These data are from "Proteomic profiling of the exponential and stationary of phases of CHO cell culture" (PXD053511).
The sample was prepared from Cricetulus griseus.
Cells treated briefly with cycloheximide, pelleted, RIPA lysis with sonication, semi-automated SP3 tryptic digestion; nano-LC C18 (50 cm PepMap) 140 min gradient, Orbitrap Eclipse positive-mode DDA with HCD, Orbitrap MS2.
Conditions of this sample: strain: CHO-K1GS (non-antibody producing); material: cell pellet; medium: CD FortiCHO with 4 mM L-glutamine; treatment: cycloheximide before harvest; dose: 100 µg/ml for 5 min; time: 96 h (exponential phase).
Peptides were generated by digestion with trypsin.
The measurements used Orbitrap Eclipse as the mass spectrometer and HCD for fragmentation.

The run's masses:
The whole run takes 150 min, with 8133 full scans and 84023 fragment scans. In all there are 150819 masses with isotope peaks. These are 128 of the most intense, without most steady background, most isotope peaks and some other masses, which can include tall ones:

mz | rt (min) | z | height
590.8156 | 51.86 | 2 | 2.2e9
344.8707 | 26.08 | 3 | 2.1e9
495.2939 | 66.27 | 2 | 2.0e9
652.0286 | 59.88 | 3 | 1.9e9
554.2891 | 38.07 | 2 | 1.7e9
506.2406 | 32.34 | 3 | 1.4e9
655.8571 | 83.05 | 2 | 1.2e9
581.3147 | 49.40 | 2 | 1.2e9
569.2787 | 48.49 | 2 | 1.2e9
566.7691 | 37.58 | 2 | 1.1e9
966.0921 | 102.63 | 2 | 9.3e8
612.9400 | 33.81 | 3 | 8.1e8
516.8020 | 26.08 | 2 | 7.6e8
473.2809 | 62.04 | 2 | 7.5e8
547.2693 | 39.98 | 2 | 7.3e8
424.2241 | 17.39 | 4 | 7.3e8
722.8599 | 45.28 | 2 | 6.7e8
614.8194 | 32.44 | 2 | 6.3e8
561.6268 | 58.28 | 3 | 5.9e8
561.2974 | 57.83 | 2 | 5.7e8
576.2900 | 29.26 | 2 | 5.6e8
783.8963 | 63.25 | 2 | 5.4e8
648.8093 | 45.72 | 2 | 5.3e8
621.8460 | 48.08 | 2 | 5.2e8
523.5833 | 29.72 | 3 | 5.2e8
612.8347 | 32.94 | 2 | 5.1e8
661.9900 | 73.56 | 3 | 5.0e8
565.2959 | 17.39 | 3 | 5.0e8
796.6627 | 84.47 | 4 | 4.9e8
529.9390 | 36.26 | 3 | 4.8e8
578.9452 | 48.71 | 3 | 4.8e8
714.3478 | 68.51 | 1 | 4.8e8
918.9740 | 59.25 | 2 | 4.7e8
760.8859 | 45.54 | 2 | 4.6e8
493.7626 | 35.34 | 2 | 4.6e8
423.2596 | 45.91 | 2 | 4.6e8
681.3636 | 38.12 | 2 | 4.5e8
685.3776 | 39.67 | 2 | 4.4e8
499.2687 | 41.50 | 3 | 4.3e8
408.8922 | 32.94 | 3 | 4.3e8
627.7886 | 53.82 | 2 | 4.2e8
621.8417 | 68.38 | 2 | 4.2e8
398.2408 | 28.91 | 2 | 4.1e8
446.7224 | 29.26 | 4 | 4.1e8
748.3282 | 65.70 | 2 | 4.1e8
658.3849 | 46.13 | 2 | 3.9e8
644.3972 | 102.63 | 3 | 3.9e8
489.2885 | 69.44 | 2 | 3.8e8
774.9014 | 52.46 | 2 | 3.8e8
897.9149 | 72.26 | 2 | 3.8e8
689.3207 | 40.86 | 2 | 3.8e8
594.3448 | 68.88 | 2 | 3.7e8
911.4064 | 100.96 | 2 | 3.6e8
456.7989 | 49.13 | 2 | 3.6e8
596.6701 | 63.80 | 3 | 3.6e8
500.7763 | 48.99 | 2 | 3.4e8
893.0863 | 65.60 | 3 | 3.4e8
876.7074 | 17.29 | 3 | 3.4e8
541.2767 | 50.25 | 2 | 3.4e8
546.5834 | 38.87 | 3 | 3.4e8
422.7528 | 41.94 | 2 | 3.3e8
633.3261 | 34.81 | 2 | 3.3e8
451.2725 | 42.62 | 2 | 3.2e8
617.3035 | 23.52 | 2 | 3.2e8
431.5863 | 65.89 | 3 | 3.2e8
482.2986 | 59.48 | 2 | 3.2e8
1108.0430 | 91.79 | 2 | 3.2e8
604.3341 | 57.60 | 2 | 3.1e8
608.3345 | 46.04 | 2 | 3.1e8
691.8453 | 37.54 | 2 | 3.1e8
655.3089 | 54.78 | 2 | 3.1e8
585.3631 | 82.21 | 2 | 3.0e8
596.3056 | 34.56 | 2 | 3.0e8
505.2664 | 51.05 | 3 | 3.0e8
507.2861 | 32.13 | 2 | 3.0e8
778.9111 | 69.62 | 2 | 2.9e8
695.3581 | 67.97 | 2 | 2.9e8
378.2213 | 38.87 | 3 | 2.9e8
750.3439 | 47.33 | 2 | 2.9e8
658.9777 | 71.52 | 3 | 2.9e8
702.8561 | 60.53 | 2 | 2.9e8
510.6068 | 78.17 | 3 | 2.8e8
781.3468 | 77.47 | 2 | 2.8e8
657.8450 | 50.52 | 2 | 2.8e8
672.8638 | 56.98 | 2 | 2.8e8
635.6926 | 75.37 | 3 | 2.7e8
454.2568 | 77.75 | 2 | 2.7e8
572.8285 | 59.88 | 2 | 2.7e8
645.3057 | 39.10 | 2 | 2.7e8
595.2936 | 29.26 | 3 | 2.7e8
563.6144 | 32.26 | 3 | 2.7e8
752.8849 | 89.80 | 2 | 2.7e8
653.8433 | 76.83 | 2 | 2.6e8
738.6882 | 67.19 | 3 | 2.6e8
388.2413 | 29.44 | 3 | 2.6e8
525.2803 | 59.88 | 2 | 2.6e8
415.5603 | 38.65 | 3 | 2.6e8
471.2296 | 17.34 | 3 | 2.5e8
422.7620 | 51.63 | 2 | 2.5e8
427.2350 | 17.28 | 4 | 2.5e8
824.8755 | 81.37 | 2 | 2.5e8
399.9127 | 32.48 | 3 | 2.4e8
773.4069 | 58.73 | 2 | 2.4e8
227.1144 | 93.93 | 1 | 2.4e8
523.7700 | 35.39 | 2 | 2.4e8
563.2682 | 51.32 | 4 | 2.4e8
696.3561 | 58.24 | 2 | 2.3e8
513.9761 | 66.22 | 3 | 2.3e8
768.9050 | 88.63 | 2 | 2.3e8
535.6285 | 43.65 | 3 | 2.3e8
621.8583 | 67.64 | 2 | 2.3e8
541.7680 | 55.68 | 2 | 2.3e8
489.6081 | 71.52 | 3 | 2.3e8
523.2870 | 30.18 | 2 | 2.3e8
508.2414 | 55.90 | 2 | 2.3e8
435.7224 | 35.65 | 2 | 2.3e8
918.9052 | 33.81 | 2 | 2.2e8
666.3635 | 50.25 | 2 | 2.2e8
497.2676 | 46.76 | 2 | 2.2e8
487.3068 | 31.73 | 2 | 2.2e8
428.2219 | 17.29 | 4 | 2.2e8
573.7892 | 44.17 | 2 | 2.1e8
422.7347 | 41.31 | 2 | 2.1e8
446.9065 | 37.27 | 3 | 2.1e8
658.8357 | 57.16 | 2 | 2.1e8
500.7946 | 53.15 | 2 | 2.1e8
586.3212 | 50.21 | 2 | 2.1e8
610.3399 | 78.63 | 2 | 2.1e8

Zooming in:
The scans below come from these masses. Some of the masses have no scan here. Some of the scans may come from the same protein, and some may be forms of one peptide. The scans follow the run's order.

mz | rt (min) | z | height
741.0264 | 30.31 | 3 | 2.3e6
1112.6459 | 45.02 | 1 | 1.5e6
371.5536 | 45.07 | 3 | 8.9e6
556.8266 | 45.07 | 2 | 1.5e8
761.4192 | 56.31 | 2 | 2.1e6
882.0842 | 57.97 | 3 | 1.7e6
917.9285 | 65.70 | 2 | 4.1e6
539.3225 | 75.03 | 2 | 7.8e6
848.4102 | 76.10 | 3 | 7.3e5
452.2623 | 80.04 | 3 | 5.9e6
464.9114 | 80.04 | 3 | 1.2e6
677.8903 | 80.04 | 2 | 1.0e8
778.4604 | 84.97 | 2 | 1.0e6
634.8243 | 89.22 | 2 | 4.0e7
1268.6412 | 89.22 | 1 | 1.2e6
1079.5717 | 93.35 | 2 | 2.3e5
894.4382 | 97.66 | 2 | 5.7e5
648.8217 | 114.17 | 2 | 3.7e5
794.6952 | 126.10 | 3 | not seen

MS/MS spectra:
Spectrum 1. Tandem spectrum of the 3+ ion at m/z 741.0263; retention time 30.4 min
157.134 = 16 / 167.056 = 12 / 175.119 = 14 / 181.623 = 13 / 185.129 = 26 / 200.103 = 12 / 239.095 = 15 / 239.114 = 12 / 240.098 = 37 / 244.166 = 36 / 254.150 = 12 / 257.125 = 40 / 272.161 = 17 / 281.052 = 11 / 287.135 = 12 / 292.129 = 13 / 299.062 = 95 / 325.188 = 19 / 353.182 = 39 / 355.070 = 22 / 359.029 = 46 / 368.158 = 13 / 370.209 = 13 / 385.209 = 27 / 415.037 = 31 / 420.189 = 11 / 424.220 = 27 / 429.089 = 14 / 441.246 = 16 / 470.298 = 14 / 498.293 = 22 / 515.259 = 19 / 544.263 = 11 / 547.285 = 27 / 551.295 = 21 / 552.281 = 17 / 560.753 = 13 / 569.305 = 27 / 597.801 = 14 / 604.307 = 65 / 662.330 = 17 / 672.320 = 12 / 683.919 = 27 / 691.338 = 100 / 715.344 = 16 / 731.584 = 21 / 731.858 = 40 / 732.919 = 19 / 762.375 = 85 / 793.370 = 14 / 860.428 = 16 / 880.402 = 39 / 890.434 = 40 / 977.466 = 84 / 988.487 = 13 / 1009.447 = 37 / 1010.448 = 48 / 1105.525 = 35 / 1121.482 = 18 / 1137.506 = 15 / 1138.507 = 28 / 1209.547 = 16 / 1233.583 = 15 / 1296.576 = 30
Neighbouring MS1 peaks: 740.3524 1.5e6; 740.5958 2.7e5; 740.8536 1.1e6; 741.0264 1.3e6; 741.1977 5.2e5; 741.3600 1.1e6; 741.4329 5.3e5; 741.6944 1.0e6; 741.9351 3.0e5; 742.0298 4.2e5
Possible peptides:
* QQLAQYQQQQSQASGPSTSR, 99%
Protein: Pre-mRNA-splicing regulator WTAP (LOC100762035, A0A8C2LIH8)
Marked peaks:
* 175.12 = y1+
* 547.29 = y5+
* 604.31 = y6+
* 691.34 = y7+
* 762.38 = y8+
* 890.43 = y9+
* 977.47 = y10+
* 1105.53 = y11+
* 1233.58 = y12+
* 257.13 = b2+
* 370.21 = b3+
* 441.25 = b4+
* 569.31 = b5+
* 860.43 = b7+
* 988.49 = b8+
* 544.26 = y11-H2O++
* 672.32 = y13-H2O++
* 239.11 = b2-H2O+
* 240.10 = b2-NH3+
* 353.18 = b3-NH3+
* 424.22 = b4-NH3+
* 551.30 = b5-H2O+
* 552.28 = b5-NH3+
* 715.34 = b6-NH3+
* 200.10 = AQ internal
* 287.14 = SQA internal
* 292.13 = QY internal
* 420.19 = QYQ internal
Probably co-isolated: LASAQESMC[Carbamidomethyl]QQVK, charge 2, m/z 740.35; its peaks: b2+ 185.13, b3+ 272.16, y5+ 662.33, y6+ 793.37, y7+ 880.40, y8+ 1009.45, y9+ 1137.51

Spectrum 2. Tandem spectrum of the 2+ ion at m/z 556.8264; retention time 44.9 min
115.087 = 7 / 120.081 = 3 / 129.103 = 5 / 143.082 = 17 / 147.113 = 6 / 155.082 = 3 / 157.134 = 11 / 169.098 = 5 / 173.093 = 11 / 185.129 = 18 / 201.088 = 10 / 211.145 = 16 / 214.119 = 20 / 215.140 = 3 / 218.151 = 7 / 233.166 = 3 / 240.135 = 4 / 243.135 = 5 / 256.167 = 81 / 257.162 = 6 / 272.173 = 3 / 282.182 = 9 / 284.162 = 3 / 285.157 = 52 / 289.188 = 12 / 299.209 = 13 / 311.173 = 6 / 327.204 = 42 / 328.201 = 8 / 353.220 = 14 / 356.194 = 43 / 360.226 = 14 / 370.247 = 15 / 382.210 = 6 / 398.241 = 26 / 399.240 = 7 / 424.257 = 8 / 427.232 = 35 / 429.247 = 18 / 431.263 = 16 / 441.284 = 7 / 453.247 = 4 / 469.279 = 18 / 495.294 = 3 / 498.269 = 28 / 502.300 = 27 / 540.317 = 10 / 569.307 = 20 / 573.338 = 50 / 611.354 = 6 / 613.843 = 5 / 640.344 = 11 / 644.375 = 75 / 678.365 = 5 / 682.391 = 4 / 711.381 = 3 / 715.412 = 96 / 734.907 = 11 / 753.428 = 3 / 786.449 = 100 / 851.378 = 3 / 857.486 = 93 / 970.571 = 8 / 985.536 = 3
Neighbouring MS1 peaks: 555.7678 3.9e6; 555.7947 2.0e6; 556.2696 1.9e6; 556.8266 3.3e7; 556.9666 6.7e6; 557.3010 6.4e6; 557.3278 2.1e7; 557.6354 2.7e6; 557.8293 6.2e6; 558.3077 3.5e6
Possible peptides:
* AAIAAAAAAAAAAK, 99%
Protein: Large ribosomal subunit protein eL14 (Rpl14, A0A8C2L675)
Marked peaks:
* 147.11 = y1+
* 218.15 = y2+
* 289.19 = y3+
* 360.23 = y4+
* 431.26 = y5+
* 502.30 = y6+
* 573.34 = y7+
* 644.38 = y8+
* 715.41 = y9+
* 786.45 = y10+
* 857.49 = y11+
* 429.25 = y11++
* 970.57 = y12+
* 143.08 = b2+
* 256.17 = b3+
* 327.20 = b4+
* 398.24 = b5+
* 469.28 = b6+
* 540.32 = b7+
* 611.35 = b8+
* 682.39 = b9+
* 753.43 = b10+
* 129.10 = y1-H2O+
* 115.09 = a2+
* 299.21 = a4+
* 370.25 = a5+
* 441.28 = a6+
* 157.13 = AI-CO internal
* 185.13 = AI internal
* 214.12 = AAA internal
* 285.16 = AAAA internal

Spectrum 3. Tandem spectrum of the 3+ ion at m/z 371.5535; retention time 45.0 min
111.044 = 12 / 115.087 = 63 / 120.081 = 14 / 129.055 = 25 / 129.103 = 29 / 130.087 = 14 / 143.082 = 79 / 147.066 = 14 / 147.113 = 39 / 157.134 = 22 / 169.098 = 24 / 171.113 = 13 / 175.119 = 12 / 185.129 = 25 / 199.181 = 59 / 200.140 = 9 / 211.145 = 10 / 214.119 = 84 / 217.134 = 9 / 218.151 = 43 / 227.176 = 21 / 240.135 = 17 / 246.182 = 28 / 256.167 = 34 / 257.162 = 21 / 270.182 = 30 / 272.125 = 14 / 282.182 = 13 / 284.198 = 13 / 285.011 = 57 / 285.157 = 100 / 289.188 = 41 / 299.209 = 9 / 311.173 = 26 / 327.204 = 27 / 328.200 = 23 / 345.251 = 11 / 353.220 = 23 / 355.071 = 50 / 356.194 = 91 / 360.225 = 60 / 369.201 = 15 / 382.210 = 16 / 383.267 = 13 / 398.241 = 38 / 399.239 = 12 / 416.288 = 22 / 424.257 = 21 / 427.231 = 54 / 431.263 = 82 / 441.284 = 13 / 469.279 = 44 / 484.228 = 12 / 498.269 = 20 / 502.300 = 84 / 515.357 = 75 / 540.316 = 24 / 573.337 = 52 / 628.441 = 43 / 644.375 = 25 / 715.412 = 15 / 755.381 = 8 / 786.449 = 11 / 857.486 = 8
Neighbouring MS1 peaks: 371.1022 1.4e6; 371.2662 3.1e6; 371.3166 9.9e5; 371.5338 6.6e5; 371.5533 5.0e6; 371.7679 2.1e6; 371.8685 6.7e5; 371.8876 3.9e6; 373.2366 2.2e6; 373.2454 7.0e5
Same neutral mass as scan 2, at another charge and at about the same time. Shared peaks include scan 2's y4+, y5+, y6+, y7+, y8+, y9+, y10+ and y11+.
Possible peptides:
* AAIAAAAAAAAAAK, 99%
Protein: Large ribosomal subunit protein eL14 (Rpl14, A0A8C2L675)
Marked peaks:
* 147.11 = y1+
* 218.15 = y2+
* 289.19 = y3+
* 360.23 = y4+
* 431.26 = y5+
* 502.30 = y6+
* 573.34 = y7+
* 644.38 = y8+
* 715.41 = y9+
* 786.45 = y10+
* 857.49 = y11+
* 143.08 = b2+
* 256.17 = b3+
* 327.20 = b4+
* 398.24 = b5+
* 469.28 = b6+
* 540.32 = b7+
* 129.10 = y1-H2O+
* 130.09 = y1-NH3+
* 200.14 = y2-H2O+
* 115.09 = a2+
* 299.21 = a4+
* 441.28 = a6+
* 214.12 = AAA internal
* 285.16 = AAAA internal
Probably co-isolated: ILVAVVK, charge 2, m/z 371.27; its peaks: b2+ 227.18, y2+ 246.18, y3+ 345.25, y4+ 416.29, y5+ 515.36, y6+ 628.44

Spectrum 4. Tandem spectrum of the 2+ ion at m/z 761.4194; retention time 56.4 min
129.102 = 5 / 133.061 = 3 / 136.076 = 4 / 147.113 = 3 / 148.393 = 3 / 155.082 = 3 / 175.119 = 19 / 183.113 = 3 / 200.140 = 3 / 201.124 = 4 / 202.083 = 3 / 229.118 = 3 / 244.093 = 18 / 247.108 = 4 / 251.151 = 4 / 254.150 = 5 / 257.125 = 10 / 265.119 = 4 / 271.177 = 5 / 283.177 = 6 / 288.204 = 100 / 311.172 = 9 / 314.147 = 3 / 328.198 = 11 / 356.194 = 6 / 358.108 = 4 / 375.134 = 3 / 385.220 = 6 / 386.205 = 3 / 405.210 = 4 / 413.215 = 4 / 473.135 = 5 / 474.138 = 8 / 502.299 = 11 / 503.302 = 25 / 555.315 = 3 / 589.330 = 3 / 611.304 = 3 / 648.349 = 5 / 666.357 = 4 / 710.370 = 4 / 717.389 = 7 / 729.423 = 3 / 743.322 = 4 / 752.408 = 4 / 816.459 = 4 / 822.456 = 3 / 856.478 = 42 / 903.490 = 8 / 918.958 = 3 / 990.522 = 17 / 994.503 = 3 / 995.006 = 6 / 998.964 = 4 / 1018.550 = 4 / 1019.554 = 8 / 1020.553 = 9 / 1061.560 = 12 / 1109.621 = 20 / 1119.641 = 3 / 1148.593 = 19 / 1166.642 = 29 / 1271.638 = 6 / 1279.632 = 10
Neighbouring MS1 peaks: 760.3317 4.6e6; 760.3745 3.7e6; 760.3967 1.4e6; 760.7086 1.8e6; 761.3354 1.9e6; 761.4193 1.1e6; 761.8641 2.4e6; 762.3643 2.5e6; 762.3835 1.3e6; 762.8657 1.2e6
Possible peptides:
* GAAGVGPGVPGEVEVVK, 90%
Protein: Mitogen-activated protein kinase (Mapk3, A0A8C2M7E0)
Marked peaks:
* 147.11 = y1+
* 856.48 = y8+
* 1109.62 = y11+
* 555.32 = y11++
* 1166.64 = y12+
* 257.13 = b4+
* 356.19 = b5+
* 413.22 = b6+
* 666.36 = b9+
* 129.10 = y1-H2O+
* 648.35 = b9-H2O+
* 328.20 = a5+
* 385.22 = a6+
* 752.41 = parent-H2O++
* 254.15 = VGP internal
* 311.17 = GVGP internal
* 611.30 = PGEVEV internal
Probably co-isolated: DQMSASSVQALTER, charge 2, m/z 761.86; its peaks: y1+ 175.12, b2+ 244.09, b3+ 375.13, y3+ 405.21, y5+ 589.33, y6+ 717.39, y7+ 816.46, y8+ 903.49, y9+ 990.52, y10+ 1061.56, y11+ 1148.59, y12+ 1279.63

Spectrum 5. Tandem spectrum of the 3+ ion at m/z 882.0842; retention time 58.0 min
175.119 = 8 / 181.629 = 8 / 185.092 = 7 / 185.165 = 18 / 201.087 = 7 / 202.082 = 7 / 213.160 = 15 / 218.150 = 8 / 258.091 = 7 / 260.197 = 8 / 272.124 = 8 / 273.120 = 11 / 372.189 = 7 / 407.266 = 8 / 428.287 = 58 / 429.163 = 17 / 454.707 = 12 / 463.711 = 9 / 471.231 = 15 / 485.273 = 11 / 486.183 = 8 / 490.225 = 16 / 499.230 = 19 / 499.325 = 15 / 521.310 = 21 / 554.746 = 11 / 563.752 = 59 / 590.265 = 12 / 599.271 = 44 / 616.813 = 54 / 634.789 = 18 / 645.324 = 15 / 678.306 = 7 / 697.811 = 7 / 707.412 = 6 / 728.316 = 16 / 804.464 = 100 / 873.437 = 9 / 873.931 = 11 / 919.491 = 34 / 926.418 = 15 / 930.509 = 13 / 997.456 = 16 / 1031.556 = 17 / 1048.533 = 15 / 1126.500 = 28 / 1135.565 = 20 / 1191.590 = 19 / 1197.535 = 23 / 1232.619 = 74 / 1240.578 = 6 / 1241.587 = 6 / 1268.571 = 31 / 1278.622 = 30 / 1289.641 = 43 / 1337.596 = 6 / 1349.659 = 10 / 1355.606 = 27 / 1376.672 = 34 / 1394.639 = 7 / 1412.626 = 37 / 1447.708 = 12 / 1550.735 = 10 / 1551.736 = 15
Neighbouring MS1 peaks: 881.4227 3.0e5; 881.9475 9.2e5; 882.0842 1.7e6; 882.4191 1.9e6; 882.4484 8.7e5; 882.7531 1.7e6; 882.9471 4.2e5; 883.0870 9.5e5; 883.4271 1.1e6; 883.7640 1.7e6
Possible peptides:
* AGDARPC[Carbamidomethyl]PTAEAASGPSEDPSVNFLK, 99%
Protein: a variant or close relative of Large ribosomal subunit protein uL15 (H671_7g18222, A0A061I0Q8)
Marked peaks:
* 260.20 = y2+
* 407.27 = y3+
* 521.31 = y4+
* 707.41 = y6+
* 804.46 = y7+
* 919.49 = y8+
* 1048.53 = y9+
* 1135.57 = y10+
* 1232.62 = y11+
* 616.81 = y11++
* 1289.64 = y12+
* 645.32 = y12++
* 1376.67 = y13+
* 1447.71 = y14+
* 471.23 = b5+
* 728.32 = b7+
* 926.42 = b9+
* 463.71 = b9++
* 997.46 = b10+
* 499.23 = b10++
* 1126.50 = b11+
* 563.75 = b11++
* 1197.54 = b12+
* 599.27 = b12++
* 1268.57 = b13+
* 634.79 = b13++
* 1355.61 = b14+
* 678.31 = b14++
* 1412.63 = b15+
* 454.71 = b9-H2O++
* 490.23 = b10-H2O++
* 554.75 = b11-H2O++
* 590.27 = b12-H2O++
* 1337.60 = b14-H2O+
* 697.81 = b15-H2O++
* 1240.58 = a13+
* 185.09 = PS internal
* 201.09 = AE internal
* 258.09 = PC[Carbamidomethyl] internal
* 272.12 = AEA internal
* 429.16 = PSED internal
* 1241.59 = a13+ M+1

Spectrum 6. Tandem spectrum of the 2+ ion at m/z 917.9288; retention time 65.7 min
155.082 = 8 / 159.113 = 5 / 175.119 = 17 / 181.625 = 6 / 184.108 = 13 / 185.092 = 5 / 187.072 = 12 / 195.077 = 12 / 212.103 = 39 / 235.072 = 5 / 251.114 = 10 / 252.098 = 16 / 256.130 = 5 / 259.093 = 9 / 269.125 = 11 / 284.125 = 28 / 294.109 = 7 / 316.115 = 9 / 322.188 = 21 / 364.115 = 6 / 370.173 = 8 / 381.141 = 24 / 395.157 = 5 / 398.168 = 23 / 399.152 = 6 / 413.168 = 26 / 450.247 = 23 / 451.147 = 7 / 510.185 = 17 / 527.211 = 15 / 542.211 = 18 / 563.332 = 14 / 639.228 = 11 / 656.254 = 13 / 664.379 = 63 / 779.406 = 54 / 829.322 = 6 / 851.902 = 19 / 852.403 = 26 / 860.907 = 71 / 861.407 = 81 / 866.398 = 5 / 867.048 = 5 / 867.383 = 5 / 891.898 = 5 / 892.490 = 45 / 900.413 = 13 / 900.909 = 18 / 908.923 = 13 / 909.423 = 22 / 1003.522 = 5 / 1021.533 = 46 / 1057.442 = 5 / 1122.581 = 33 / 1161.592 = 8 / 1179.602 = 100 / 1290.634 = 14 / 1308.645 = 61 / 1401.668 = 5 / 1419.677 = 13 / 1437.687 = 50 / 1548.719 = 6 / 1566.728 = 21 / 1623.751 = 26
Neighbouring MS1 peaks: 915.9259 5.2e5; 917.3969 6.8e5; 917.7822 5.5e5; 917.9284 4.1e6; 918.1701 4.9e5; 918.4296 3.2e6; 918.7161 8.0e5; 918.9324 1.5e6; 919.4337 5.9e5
Possible peptides:
* NPGEEEGTEIDTLQFR, 99%
Protein: DNA-directed RNA polymerases I and III subunit RPAC1 (Polr1c, A0A061IQH8)
Marked peaks:
* 175.12 = y1+
* 322.19 = y2+
* 450.25 = y3+
* 563.33 = y4+
* 664.38 = y5+
* 779.41 = y6+
* 892.49 = y7+
* 1021.53 = y8+
* 1122.58 = y9+
* 1179.60 = y10+
* 1308.65 = y11+
* 1437.69 = y12+
* 1566.73 = y13+
* 1623.75 = y14+
* 860.91 = y15++
* 212.10 = b2+
* 269.13 = b3+
* 398.17 = b4+
* 527.21 = b5+
* 656.25 = b6+
* 1003.52 = y8-H2O+
* 1161.59 = y10-H2O+
* 1290.63 = y11-H2O+
* 1419.68 = y12-H2O+
* 1548.72 = y13-H2O+
* 851.90 = y15-H2O++
* 195.08 = b2-NH3+
* 251.11 = b3-H2O+
* 252.10 = b3-NH3+
* 381.14 = b4-NH3+
* 510.19 = b5-NH3+
* 639.23 = b6-NH3+
* 184.11 = a2+
* 370.17 = a4+
* 908.92 = parent-H2O++
* 909.42 = parent-NH3++
* 155.08 = PG internal
* 187.07 = GE internal
* 259.09 = EE internal
* 284.13 = PGE internal
* 316.12 = GEE internal
* 413.17 = PGEE internal
* 542.21 = PGEEE internal
* 852.40 = y15-H2O++ M+1
* 861.41 = y15++ M+1

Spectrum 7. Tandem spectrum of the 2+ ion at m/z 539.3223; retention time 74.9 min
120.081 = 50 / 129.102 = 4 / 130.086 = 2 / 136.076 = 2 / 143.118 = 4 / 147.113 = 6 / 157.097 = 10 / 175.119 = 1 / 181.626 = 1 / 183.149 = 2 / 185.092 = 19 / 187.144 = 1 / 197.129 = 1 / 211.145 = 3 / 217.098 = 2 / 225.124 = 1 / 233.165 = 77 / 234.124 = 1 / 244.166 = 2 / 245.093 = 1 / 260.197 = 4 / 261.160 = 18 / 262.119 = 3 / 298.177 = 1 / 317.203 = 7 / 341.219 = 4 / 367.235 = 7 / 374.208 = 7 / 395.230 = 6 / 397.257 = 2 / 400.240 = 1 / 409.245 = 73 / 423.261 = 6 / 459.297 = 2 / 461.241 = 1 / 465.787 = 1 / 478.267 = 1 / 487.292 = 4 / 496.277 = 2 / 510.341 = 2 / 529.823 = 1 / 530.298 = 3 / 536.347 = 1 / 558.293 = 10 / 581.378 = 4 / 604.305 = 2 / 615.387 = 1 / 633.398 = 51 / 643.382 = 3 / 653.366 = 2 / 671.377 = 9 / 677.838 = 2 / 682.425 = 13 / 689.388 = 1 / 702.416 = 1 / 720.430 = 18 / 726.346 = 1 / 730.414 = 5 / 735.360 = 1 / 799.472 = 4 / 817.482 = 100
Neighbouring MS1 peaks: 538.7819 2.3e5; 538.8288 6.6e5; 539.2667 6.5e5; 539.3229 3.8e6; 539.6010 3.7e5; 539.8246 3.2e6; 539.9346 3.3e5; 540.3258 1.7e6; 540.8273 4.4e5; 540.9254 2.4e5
Possible peptides:
* FLPSPLYLK, 99%
Protein: Glutathione S-transferase Mu 4 (I79_024324, G3IKC3)
Marked peaks:
* 147.11 = y1+
* 260.20 = y2+
* 423.26 = y3+
* 536.35 = y4+
* 633.40 = y5+
* 317.20 = y5++
* 720.43 = y6+
* 817.48 = y7+
* 409.25 = y7++
* 465.79 = y8++
* 261.16 = b2+
* 129.10 = y1-H2O+
* 130.09 = y1-NH3+
* 702.42 = y6-H2O+
* 799.47 = y7-H2O+
* 400.24 = y7-H2O++
* 233.17 = a2+
* 157.10 = PS-CO internal
* 183.15 = LP-CO internal
* 185.09 = PS internal
* 211.15 = LP internal
* 298.18 = LPS internal
* 374.21 = PLY internal
* 395.23 = LPSP internal
* 461.24 = SPLY internal
* 487.29 = PLYL internal
* 558.29 = PSPLY internal
* 671.38 = PSPLYL internal
* 120.08 = Imm-F
* 136.08 = Imm-Y

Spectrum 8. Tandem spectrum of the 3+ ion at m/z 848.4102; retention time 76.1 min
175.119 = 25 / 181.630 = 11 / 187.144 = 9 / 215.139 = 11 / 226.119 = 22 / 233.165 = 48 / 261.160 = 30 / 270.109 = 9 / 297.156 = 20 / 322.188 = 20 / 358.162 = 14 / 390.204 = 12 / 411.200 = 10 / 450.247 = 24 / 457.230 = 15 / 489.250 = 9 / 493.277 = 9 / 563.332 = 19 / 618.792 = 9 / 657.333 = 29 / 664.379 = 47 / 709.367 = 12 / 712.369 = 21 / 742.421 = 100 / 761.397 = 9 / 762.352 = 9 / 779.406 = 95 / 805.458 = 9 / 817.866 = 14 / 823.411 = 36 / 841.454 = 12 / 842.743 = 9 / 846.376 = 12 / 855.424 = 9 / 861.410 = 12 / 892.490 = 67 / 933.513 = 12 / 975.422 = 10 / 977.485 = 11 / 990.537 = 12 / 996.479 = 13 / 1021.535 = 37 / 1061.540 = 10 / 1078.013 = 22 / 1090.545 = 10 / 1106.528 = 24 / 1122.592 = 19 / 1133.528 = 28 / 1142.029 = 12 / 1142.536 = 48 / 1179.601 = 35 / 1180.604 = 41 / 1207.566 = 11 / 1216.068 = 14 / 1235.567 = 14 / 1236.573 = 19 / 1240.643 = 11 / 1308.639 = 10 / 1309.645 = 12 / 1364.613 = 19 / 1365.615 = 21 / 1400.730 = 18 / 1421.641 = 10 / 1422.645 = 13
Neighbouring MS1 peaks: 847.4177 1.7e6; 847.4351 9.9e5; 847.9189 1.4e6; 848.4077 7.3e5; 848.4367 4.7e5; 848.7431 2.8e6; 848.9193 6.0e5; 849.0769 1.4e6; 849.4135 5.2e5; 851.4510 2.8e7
Relative to scan 6, the neutral mass is about 708.37 Da heavier. Shared peaks include that scan's y3+, y4+, y5+, y6+, y7+, y8+, y10+ and y11+. Shifted by that mass: that scan's b3+ to 977.49 (b8+ here), b4+ to 1106.53 (b9+ here), b5+ to 1235.57 (b10+ here), b6+ to 1364.61 (b11+ here).
Possible peptides:
* LFEYRNPGEEEGTEIDTLQFR, 99%
Protein: DNA-directed RNA polymerases I and III subunit RPAC1 (Polr1c, A0A061IQH8)
Marked peaks:
* 175.12 = y1+
* 322.19 = y2+
* 450.25 = y3+
* 563.33 = y4+
* 664.38 = y5+
* 779.41 = y6+
* 892.49 = y7+
* 1021.54 = y8+
* 1179.60 = y10+
* 1308.64 = y11+
* 1142.03 = y19++
* 261.16 = b2+
* 390.20 = b3+
* 709.37 = b5+
* 823.41 = b6+
* 977.49 = b8+
* 489.25 = b8++
* 1106.53 = b9+
* 1235.57 = b10+
* 1364.61 = b11+
* 1421.64 = b12+
* 761.40 = y6-H2O+
* 1133.53 = y19-NH3++
* 233.17 = a2+
* 187.14 = TL-CO internal
* 215.14 = TL internal
* 358.16 = EID internal
* 1180.60 = y10+ M+1
* 1236.57 = b10+ M+1
* 1309.65 = y11+ M+1
* 1365.62 = b11+ M+1
* 1422.65 = b12+ M+1

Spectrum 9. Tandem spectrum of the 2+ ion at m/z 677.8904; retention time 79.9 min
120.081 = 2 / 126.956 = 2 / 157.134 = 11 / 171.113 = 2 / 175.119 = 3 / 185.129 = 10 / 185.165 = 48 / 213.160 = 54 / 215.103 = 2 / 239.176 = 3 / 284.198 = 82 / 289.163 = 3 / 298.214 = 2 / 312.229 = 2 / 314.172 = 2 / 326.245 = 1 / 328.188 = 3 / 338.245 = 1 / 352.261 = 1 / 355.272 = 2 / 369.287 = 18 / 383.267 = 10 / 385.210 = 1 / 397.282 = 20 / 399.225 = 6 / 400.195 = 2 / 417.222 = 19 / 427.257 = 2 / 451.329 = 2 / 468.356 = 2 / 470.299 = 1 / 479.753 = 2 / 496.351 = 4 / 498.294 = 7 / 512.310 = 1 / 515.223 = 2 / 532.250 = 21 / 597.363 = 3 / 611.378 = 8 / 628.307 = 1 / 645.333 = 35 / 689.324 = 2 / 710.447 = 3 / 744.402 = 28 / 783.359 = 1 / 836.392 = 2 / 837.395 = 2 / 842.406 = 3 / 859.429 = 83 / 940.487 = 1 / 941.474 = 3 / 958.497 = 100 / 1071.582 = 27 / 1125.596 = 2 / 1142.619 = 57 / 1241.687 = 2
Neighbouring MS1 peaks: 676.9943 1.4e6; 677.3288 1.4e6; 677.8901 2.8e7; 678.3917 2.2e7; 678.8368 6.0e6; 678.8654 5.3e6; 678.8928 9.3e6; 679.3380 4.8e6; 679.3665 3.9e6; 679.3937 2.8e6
Possible peptides:
* LVAIVDVIDQNR, 99%
Protein: Large ribosomal subunit protein eL14 (Rpl14, A0A8C2L675)
Marked peaks:
* 175.12 = y1+
* 289.16 = y2+
* 417.22 = y3+
* 532.25 = y4+
* 645.33 = y5+
* 744.40 = y6+
* 859.43 = y7+
* 958.50 = y8+
* 479.75 = y8++
* 1071.58 = y9+
* 1142.62 = y10+
* 1241.69 = y11+
* 213.16 = b2+
* 284.20 = b3+
* 397.28 = b4+
* 496.35 = b5+
* 611.38 = b6+
* 710.45 = b7+
* 400.20 = y3-NH3+
* 515.22 = y4-NH3+
* 628.31 = y5-NH3+
* 842.41 = y7-NH3+
* 940.49 = y8-H2O+
* 941.47 = y8-NH3+
* 1125.60 = y10-NH3+
* 185.17 = a2+
* 369.29 = a4+
* 468.36 = a5+
* 157.13 = AI-CO internal
* 171.11 = VA internal
* 185.13 = AI internal
* 215.10 = VD internal
* 314.17 = VDV internal
* 328.19 = IVD internal
* 383.27 = VAIV internal
* 399.23 = AIVD internal
* 427.26 = IVDV internal

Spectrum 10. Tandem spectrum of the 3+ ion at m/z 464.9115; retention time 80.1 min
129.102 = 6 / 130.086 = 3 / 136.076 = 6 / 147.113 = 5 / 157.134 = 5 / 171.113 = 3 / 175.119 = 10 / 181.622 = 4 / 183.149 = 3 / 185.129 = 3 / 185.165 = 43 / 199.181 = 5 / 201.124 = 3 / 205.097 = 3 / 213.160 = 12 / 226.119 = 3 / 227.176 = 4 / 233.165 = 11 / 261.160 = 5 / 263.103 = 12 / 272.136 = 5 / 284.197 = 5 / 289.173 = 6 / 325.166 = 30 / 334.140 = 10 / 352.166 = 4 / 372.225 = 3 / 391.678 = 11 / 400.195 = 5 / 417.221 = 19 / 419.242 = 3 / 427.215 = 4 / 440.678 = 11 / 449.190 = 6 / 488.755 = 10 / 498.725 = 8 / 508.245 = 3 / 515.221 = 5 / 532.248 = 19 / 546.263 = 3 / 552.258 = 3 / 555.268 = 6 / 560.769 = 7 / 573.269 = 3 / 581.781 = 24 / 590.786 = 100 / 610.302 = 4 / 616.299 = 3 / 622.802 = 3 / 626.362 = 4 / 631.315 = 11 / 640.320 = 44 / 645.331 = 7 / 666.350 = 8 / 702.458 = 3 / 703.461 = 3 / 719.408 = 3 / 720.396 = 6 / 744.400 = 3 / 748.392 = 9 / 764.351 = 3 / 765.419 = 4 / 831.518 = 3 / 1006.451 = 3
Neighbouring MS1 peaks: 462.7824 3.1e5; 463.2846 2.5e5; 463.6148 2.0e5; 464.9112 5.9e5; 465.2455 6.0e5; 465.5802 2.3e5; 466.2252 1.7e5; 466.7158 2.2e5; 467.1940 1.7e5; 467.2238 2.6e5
Relative to scan 9, the neutral mass is about 37.95 Da heavier. Recurring here: scan 9's b2+, b3+, y1+, y3+, y4+, y5+ and y6+. Moved by the same mass, divided by the ion's charge: scan 9's b7+ to 748.39, y8++ to 498.73.
Possible peptides:
* LVAIVDVIDQNR, carrying a calcium ion in place of two protons (+37.947 Da) at an undetermined site, 90%
Protein: Large ribosomal subunit protein eL14 (Rpl14, A0A8C2L675)
Marked peaks:
* 175.12 = y1+
* 417.22 = y3+
* 532.25 = y4+
* 645.33 = y5+
* 744.40 = y6+
* 449.19 = y7++
* 498.73 = y8++
* 555.27 = y9++
* 590.79 = y10++
* 640.32 = y11++
* 427.22 = y11+++
* 213.16 = b2+
* 284.20 = b3+
* 748.39 = b7+
* 272.14 = y2-NH3+
* 400.20 = y3-NH3+
* 515.22 = y4-NH3+
* 440.68 = y7-NH3++
* 546.26 = y9-H2O++
* 581.78 = y10-H2O++
* 631.32 = b6-H2O+
* 185.17 = a2+
* 720.40 = a7+
* 157.13 = AI-CO internal
* 171.11 = VA internal
* 185.13 = AI internal

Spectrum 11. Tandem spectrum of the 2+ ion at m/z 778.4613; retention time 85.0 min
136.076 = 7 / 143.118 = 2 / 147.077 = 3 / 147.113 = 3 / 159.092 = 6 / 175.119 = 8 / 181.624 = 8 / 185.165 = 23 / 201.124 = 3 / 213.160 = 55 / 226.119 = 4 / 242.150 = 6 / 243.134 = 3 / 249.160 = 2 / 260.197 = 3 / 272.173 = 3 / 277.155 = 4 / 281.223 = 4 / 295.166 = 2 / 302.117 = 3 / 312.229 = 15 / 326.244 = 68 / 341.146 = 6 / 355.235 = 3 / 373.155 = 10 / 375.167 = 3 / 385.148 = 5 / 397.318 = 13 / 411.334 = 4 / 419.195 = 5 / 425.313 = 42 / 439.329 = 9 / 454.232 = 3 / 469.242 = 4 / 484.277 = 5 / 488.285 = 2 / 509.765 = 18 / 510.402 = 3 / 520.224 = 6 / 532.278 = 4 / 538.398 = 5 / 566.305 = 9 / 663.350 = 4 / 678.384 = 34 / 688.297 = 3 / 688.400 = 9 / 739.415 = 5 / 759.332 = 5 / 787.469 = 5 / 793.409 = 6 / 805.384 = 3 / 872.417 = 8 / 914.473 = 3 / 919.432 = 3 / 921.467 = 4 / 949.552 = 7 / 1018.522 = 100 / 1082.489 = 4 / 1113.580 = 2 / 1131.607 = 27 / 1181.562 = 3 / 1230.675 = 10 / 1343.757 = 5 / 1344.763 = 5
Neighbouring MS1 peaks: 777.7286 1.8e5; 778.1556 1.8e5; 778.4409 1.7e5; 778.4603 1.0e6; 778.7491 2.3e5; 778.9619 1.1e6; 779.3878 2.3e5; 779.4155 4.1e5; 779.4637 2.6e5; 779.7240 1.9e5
Possible peptides:
* IVLVLPQDPSYAIK, 99%
Protein: Establishment of sister chromatid cohesion N-acetyltransferase 2 (Esco2, A0A8C2MEH5)
Marked peaks:
* 147.11 = y1+
* 260.20 = y2+
* 678.38 = y6+
* 793.41 = y7+
* 921.47 = y8+
* 1018.52 = y9+
* 509.77 = y9++
* 1131.61 = y10+
* 566.31 = y10++
* 1230.68 = y11+
* 1343.76 = y12+
* 213.16 = b2+
* 326.24 = b3+
* 425.31 = b4+
* 538.40 = b5+
* 185.17 = a2+
* 397.32 = a4+
* 510.40 = a5+
* 226.12 = PQ internal
* 312.23 = VLV internal
* 341.15 = PQD internal
* 419.20 = PSYA internal
* 454.23 = LPQD internal
* 532.28 = PSYAI internal
* 688.30 = PQDPSY internal
* 136.08 = Imm-Y
* 1344.76 = y12+ M+1
Probably co-isolated: YLVVYNPFEQER, charge 2, m/z 778.89; its peaks: y1+ 175.12, b2+ 277.16, y6+ 805.38, y7+ 919.43, y8+ 1082.49, y9+ 1181.56

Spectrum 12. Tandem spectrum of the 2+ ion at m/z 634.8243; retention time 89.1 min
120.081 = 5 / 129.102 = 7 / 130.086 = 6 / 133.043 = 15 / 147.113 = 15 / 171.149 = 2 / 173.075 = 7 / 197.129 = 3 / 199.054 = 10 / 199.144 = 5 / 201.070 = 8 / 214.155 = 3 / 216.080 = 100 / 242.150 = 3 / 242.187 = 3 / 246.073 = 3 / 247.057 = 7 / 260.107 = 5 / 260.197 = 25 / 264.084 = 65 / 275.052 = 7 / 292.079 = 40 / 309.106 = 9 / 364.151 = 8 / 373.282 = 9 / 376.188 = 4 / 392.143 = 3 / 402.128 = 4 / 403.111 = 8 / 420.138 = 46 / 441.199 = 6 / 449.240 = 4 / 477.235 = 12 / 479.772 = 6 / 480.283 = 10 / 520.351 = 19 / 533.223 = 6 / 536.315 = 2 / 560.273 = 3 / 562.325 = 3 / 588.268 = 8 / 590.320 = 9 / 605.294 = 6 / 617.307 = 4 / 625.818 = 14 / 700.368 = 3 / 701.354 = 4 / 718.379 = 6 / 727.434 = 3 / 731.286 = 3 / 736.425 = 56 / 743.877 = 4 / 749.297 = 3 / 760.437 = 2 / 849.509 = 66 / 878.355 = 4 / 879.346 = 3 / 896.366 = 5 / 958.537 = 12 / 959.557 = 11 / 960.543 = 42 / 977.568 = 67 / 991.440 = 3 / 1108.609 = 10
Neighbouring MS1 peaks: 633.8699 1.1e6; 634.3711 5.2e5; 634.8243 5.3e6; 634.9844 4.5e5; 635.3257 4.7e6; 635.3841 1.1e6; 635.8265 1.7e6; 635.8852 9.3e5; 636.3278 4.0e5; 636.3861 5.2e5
Possible peptides:
* C[Carbamidomethyl]MQLTDFILK, 99%
Protein: Large ribosomal subunit protein eL14 (Rpl14, A0A8C2L675)
Marked peaks:
* 147.11 = y1+
* 260.20 = y2+
* 373.28 = y3+
* 520.35 = y4+
* 736.43 = y6+
* 849.51 = y7+
* 977.57 = y8+
* 1108.61 = y9+
* 292.08 = b2+
* 420.14 = b3+
* 533.22 = b4+
* 749.30 = b6+
* 896.37 = b7+
* 129.10 = y1-H2O+
* 130.09 = y1-NH3+
* 242.19 = y2-H2O+
* 959.56 = y8-H2O+
* 960.54 = y8-NH3+
* 480.28 = y8-H2O++
* 402.13 = b3-H2O+
* 403.11 = b3-NH3+
* 731.29 = b6-H2O+
* 878.36 = b7-H2O+
* 879.35 = b7-NH3+
* 991.44 = b8-H2O+
* 133.04 = a1+
* 264.08 = a2+
* 392.14 = a3+
* 625.82 = parent-H2O++
* 214.16 = QL-CO internal
* 242.15 = QL internal
* 260.11 = MQ internal
* 364.15 = TDF internal
* 376.19 = DFI internal
* 477.24 = LTDF internal
* 120.08 = Imm-F

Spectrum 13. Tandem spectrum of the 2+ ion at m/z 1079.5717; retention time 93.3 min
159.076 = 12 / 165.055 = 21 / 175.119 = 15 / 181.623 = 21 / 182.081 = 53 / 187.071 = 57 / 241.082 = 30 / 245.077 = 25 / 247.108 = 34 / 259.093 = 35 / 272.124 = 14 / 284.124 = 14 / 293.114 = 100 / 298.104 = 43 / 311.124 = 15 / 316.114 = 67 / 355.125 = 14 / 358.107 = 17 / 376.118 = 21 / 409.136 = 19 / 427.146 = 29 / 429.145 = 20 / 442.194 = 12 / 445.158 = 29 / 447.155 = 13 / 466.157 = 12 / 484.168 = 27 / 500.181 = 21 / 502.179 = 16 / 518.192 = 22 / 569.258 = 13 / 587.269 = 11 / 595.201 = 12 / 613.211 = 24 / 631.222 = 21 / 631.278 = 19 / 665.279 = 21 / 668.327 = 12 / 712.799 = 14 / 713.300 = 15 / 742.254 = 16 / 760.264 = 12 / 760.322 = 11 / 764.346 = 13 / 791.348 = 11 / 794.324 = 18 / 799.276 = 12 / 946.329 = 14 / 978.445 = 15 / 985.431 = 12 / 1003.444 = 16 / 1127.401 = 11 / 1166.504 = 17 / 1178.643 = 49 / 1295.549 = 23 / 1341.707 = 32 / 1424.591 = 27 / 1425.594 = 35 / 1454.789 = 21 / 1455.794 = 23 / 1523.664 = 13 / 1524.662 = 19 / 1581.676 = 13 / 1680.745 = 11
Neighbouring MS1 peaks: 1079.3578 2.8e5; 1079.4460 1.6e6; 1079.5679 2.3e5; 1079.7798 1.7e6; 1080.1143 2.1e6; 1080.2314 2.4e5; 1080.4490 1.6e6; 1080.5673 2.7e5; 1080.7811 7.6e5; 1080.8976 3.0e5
Possible peptides:
* TISSESVIYPIFSVSSVNTK, 60%
Protein: Establishment of sister chromatid cohesion N-acetyltransferase 2 (Esco2, A0A8C2MEH5), if the peptide is right
Marked peaks:
* 1178.64 = y11+
* 1341.71 = y12+
* 1454.79 = y13+
* 587.27 = b6-H2O+
* 1455.79 = y13+ M+1
Probably co-isolated: EDMAALEKDYEEVGVDSVEGEGEEEGEEY, charge 3, m/z 1079.45; its peaks: y1+ 182.08, b2+ 245.08, y2+ 311.12, b3+ 376.12, b4+ 447.16, b5+ 518.19, b6+ 631.28, b7+ 760.32, b9+ 1003.44, y10+ 1127.40, b10+ 1166.50, b11+ 1295.55, b12+ 1424.59, b13+ 1523.66

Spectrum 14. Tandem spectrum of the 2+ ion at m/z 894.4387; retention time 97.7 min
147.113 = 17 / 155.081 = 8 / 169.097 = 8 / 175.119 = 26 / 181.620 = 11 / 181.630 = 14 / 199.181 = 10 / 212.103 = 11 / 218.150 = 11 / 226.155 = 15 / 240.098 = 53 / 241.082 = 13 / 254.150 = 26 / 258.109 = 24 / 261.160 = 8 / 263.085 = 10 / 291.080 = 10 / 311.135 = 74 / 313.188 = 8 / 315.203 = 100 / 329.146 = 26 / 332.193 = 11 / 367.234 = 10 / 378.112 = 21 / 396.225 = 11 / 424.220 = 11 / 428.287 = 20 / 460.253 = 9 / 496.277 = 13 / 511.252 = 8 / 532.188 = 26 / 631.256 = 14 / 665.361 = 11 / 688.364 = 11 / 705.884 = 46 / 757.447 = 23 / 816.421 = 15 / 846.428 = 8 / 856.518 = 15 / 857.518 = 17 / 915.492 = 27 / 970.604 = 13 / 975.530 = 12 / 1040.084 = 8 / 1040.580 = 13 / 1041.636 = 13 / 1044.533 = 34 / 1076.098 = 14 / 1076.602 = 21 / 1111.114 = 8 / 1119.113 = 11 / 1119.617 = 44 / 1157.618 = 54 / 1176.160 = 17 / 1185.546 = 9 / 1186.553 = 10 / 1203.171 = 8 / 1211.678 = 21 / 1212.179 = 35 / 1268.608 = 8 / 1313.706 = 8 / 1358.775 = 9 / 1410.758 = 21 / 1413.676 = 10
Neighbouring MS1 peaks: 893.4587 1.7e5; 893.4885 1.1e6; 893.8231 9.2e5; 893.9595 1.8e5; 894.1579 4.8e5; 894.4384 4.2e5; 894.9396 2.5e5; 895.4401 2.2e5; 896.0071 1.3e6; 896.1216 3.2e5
Possible peptides:
* C[Pyro-carbamidomethyl]FSPGVIEVQEVQGQK, 75%
Protein: DNA-directed RNA polymerases I and III subunit RPAC1 (Polr1c, A0A061IQH8), if the peptide is right
Marked peaks:
* 147.11 = y1+
* 332.19 = y3+
* 460.25 = y4+
* 688.36 = y6+
* 816.42 = y7+
* 915.49 = y8+
* 1044.53 = y9+
* 1157.62 = y10+
* 1313.71 = y12+
* 1410.76 = y13+
* 705.88 = y13++
* 291.08 = b2+
* 378.11 = b3+
* 532.19 = b5+
* 631.26 = b6+
* 263.09 = a2+
* 254.15 = PGV internal
* 367.23 = PGVI internal
* 496.28 = PGVIE internal

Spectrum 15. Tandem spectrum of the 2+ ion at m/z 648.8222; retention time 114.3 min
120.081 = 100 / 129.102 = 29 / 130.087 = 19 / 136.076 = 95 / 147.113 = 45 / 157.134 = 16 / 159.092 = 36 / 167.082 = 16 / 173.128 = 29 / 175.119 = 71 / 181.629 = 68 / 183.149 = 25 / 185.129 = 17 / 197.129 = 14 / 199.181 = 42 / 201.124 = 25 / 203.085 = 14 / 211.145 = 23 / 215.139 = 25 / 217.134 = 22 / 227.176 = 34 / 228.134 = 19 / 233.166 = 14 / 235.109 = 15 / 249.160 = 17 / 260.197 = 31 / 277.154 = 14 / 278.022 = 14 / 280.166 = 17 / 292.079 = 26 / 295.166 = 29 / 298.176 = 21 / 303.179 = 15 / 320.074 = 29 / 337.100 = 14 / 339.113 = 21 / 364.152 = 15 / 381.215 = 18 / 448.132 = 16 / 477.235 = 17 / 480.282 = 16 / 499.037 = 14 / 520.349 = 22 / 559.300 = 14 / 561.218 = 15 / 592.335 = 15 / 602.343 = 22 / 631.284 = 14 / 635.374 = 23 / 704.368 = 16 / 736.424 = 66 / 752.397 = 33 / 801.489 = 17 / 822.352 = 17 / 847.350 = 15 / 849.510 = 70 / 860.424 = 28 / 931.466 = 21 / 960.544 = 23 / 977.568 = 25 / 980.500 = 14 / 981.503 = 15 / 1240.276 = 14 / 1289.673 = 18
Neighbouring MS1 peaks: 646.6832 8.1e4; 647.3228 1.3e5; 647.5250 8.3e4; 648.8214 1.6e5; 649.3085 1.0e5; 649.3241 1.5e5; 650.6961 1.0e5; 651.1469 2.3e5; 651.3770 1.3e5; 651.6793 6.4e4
Relative to scan 12, the neutral mass is about 28.00 Da heavier. Shared peaks include that scan's y1+, y2+, y4+, y6+, y7+ and y8+. Shifted by that mass: scan 12's b2+ to 320.07, b3+ to 448.13, b4+ to 561.22.
Possible peptides:
* [Formyl]-C[Carbamidomethyl]MQLTDFILK, 85%
Protein: Large ribosomal subunit protein eL14 (Rpl14, A0A8C2L675)
Marked peaks:
* 147.11 = y1+
* 260.20 = y2+
* 520.35 = y4+
* 635.37 = y5+
* 736.42 = y6+
* 849.51 = y7+
* 977.57 = y8+
* 320.07 = b2+
* 448.13 = b3+
* 561.22 = b4+
* 129.10 = y1-H2O+
* 130.09 = y1-NH3+
* 960.54 = y8-NH3+
* 480.28 = y8-H2O++
* 292.08 = a2+
* 364.15 = TDF internal
* 477.24 = LTDF internal
* 120.08 = Imm-F

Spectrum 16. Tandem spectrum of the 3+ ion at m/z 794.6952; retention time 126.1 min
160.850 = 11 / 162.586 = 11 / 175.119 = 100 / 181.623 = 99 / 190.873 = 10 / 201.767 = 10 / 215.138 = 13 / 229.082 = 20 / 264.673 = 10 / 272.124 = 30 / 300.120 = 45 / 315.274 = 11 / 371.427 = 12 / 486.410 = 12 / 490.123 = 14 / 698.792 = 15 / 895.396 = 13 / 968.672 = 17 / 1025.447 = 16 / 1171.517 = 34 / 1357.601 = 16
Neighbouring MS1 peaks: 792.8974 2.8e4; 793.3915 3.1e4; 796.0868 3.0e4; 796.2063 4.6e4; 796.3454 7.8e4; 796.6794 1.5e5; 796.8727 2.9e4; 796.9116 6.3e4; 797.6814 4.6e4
Possible peptides: unassigned

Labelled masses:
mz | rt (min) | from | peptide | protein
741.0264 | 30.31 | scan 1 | QQLAQYQQQQSQASGPSTSR | Pre-mRNA-splicing regulator WTAP (A0A8C2LIH8)
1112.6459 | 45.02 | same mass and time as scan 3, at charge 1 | AAIAAAAAAAAAAK | Rpl14
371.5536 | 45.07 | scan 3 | AAIAAAAAAAAAAK | Rpl14
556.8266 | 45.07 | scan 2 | AAIAAAAAAAAAAK | Rpl14
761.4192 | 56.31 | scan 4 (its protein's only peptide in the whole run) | GAAGVGPGVPGEVEVVK | Mapk3 (rests on one peptide)
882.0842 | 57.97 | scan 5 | AGDARPC[Carbamidomethyl]PTAEAASGPSEDPSVNFLK | a variant or close relative of Large ribosomal subunit protein uL15 (A0A061I0Q8)
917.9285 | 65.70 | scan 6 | NPGEEEGTEIDTLQFR | Polr1c
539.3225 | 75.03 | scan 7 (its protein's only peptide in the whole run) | FLPSPLYLK | Glutathione S-transferase Mu 4 (G3IKC3) (rests on one peptide)
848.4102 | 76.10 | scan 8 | LFEYRNPGEEEGTEIDTLQFR | Polr1c
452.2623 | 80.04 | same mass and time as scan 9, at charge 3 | LVAIVDVIDQNR | Rpl14
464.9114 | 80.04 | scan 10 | LVAIVDVIDQNR with a calcium ion in place of two protons (+37.947 Da) (unlocalised) | Rpl14
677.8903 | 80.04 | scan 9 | LVAIVDVIDQNR | Rpl14
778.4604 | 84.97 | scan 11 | IVLVLPQDPSYAIK | Esco2
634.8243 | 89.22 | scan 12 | C[Carbamidomethyl]MQLTDFILK | Rpl14
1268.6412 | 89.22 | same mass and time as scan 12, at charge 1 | C[Carbamidomethyl]MQLTDFILK | Rpl14
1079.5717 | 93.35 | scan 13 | TISSESVIYPIFSVSSVNTK (uncertain) | Esco2, if the peptide is right
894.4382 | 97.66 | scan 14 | C[Pyro-carbamidomethyl]FSPGVIEVQEVQGQK (uncertain) | Polr1c, if the peptide is right
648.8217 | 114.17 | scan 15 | [Formyl]-C[Carbamidomethyl]MQLTDFILK | Rpl14
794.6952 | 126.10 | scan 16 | unlabelled | -

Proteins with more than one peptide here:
- Scans 2, 3, 9, 10, 12 and 15: 3 peptides of Large ribosomal subunit protein eL14 (Rpl14, A0A8C2L675). These scans cover residues 24-35, 54-63 and 148-161 of its 213 residues.
- Scans 6 and 8: 2 peptides of DNA-directed RNA polymerases I and III subunit RPAC1 (Polr1c, A0A061IQH8). These scans cover residues 121-141 of its 346 residues. Scan 14 may belong here too.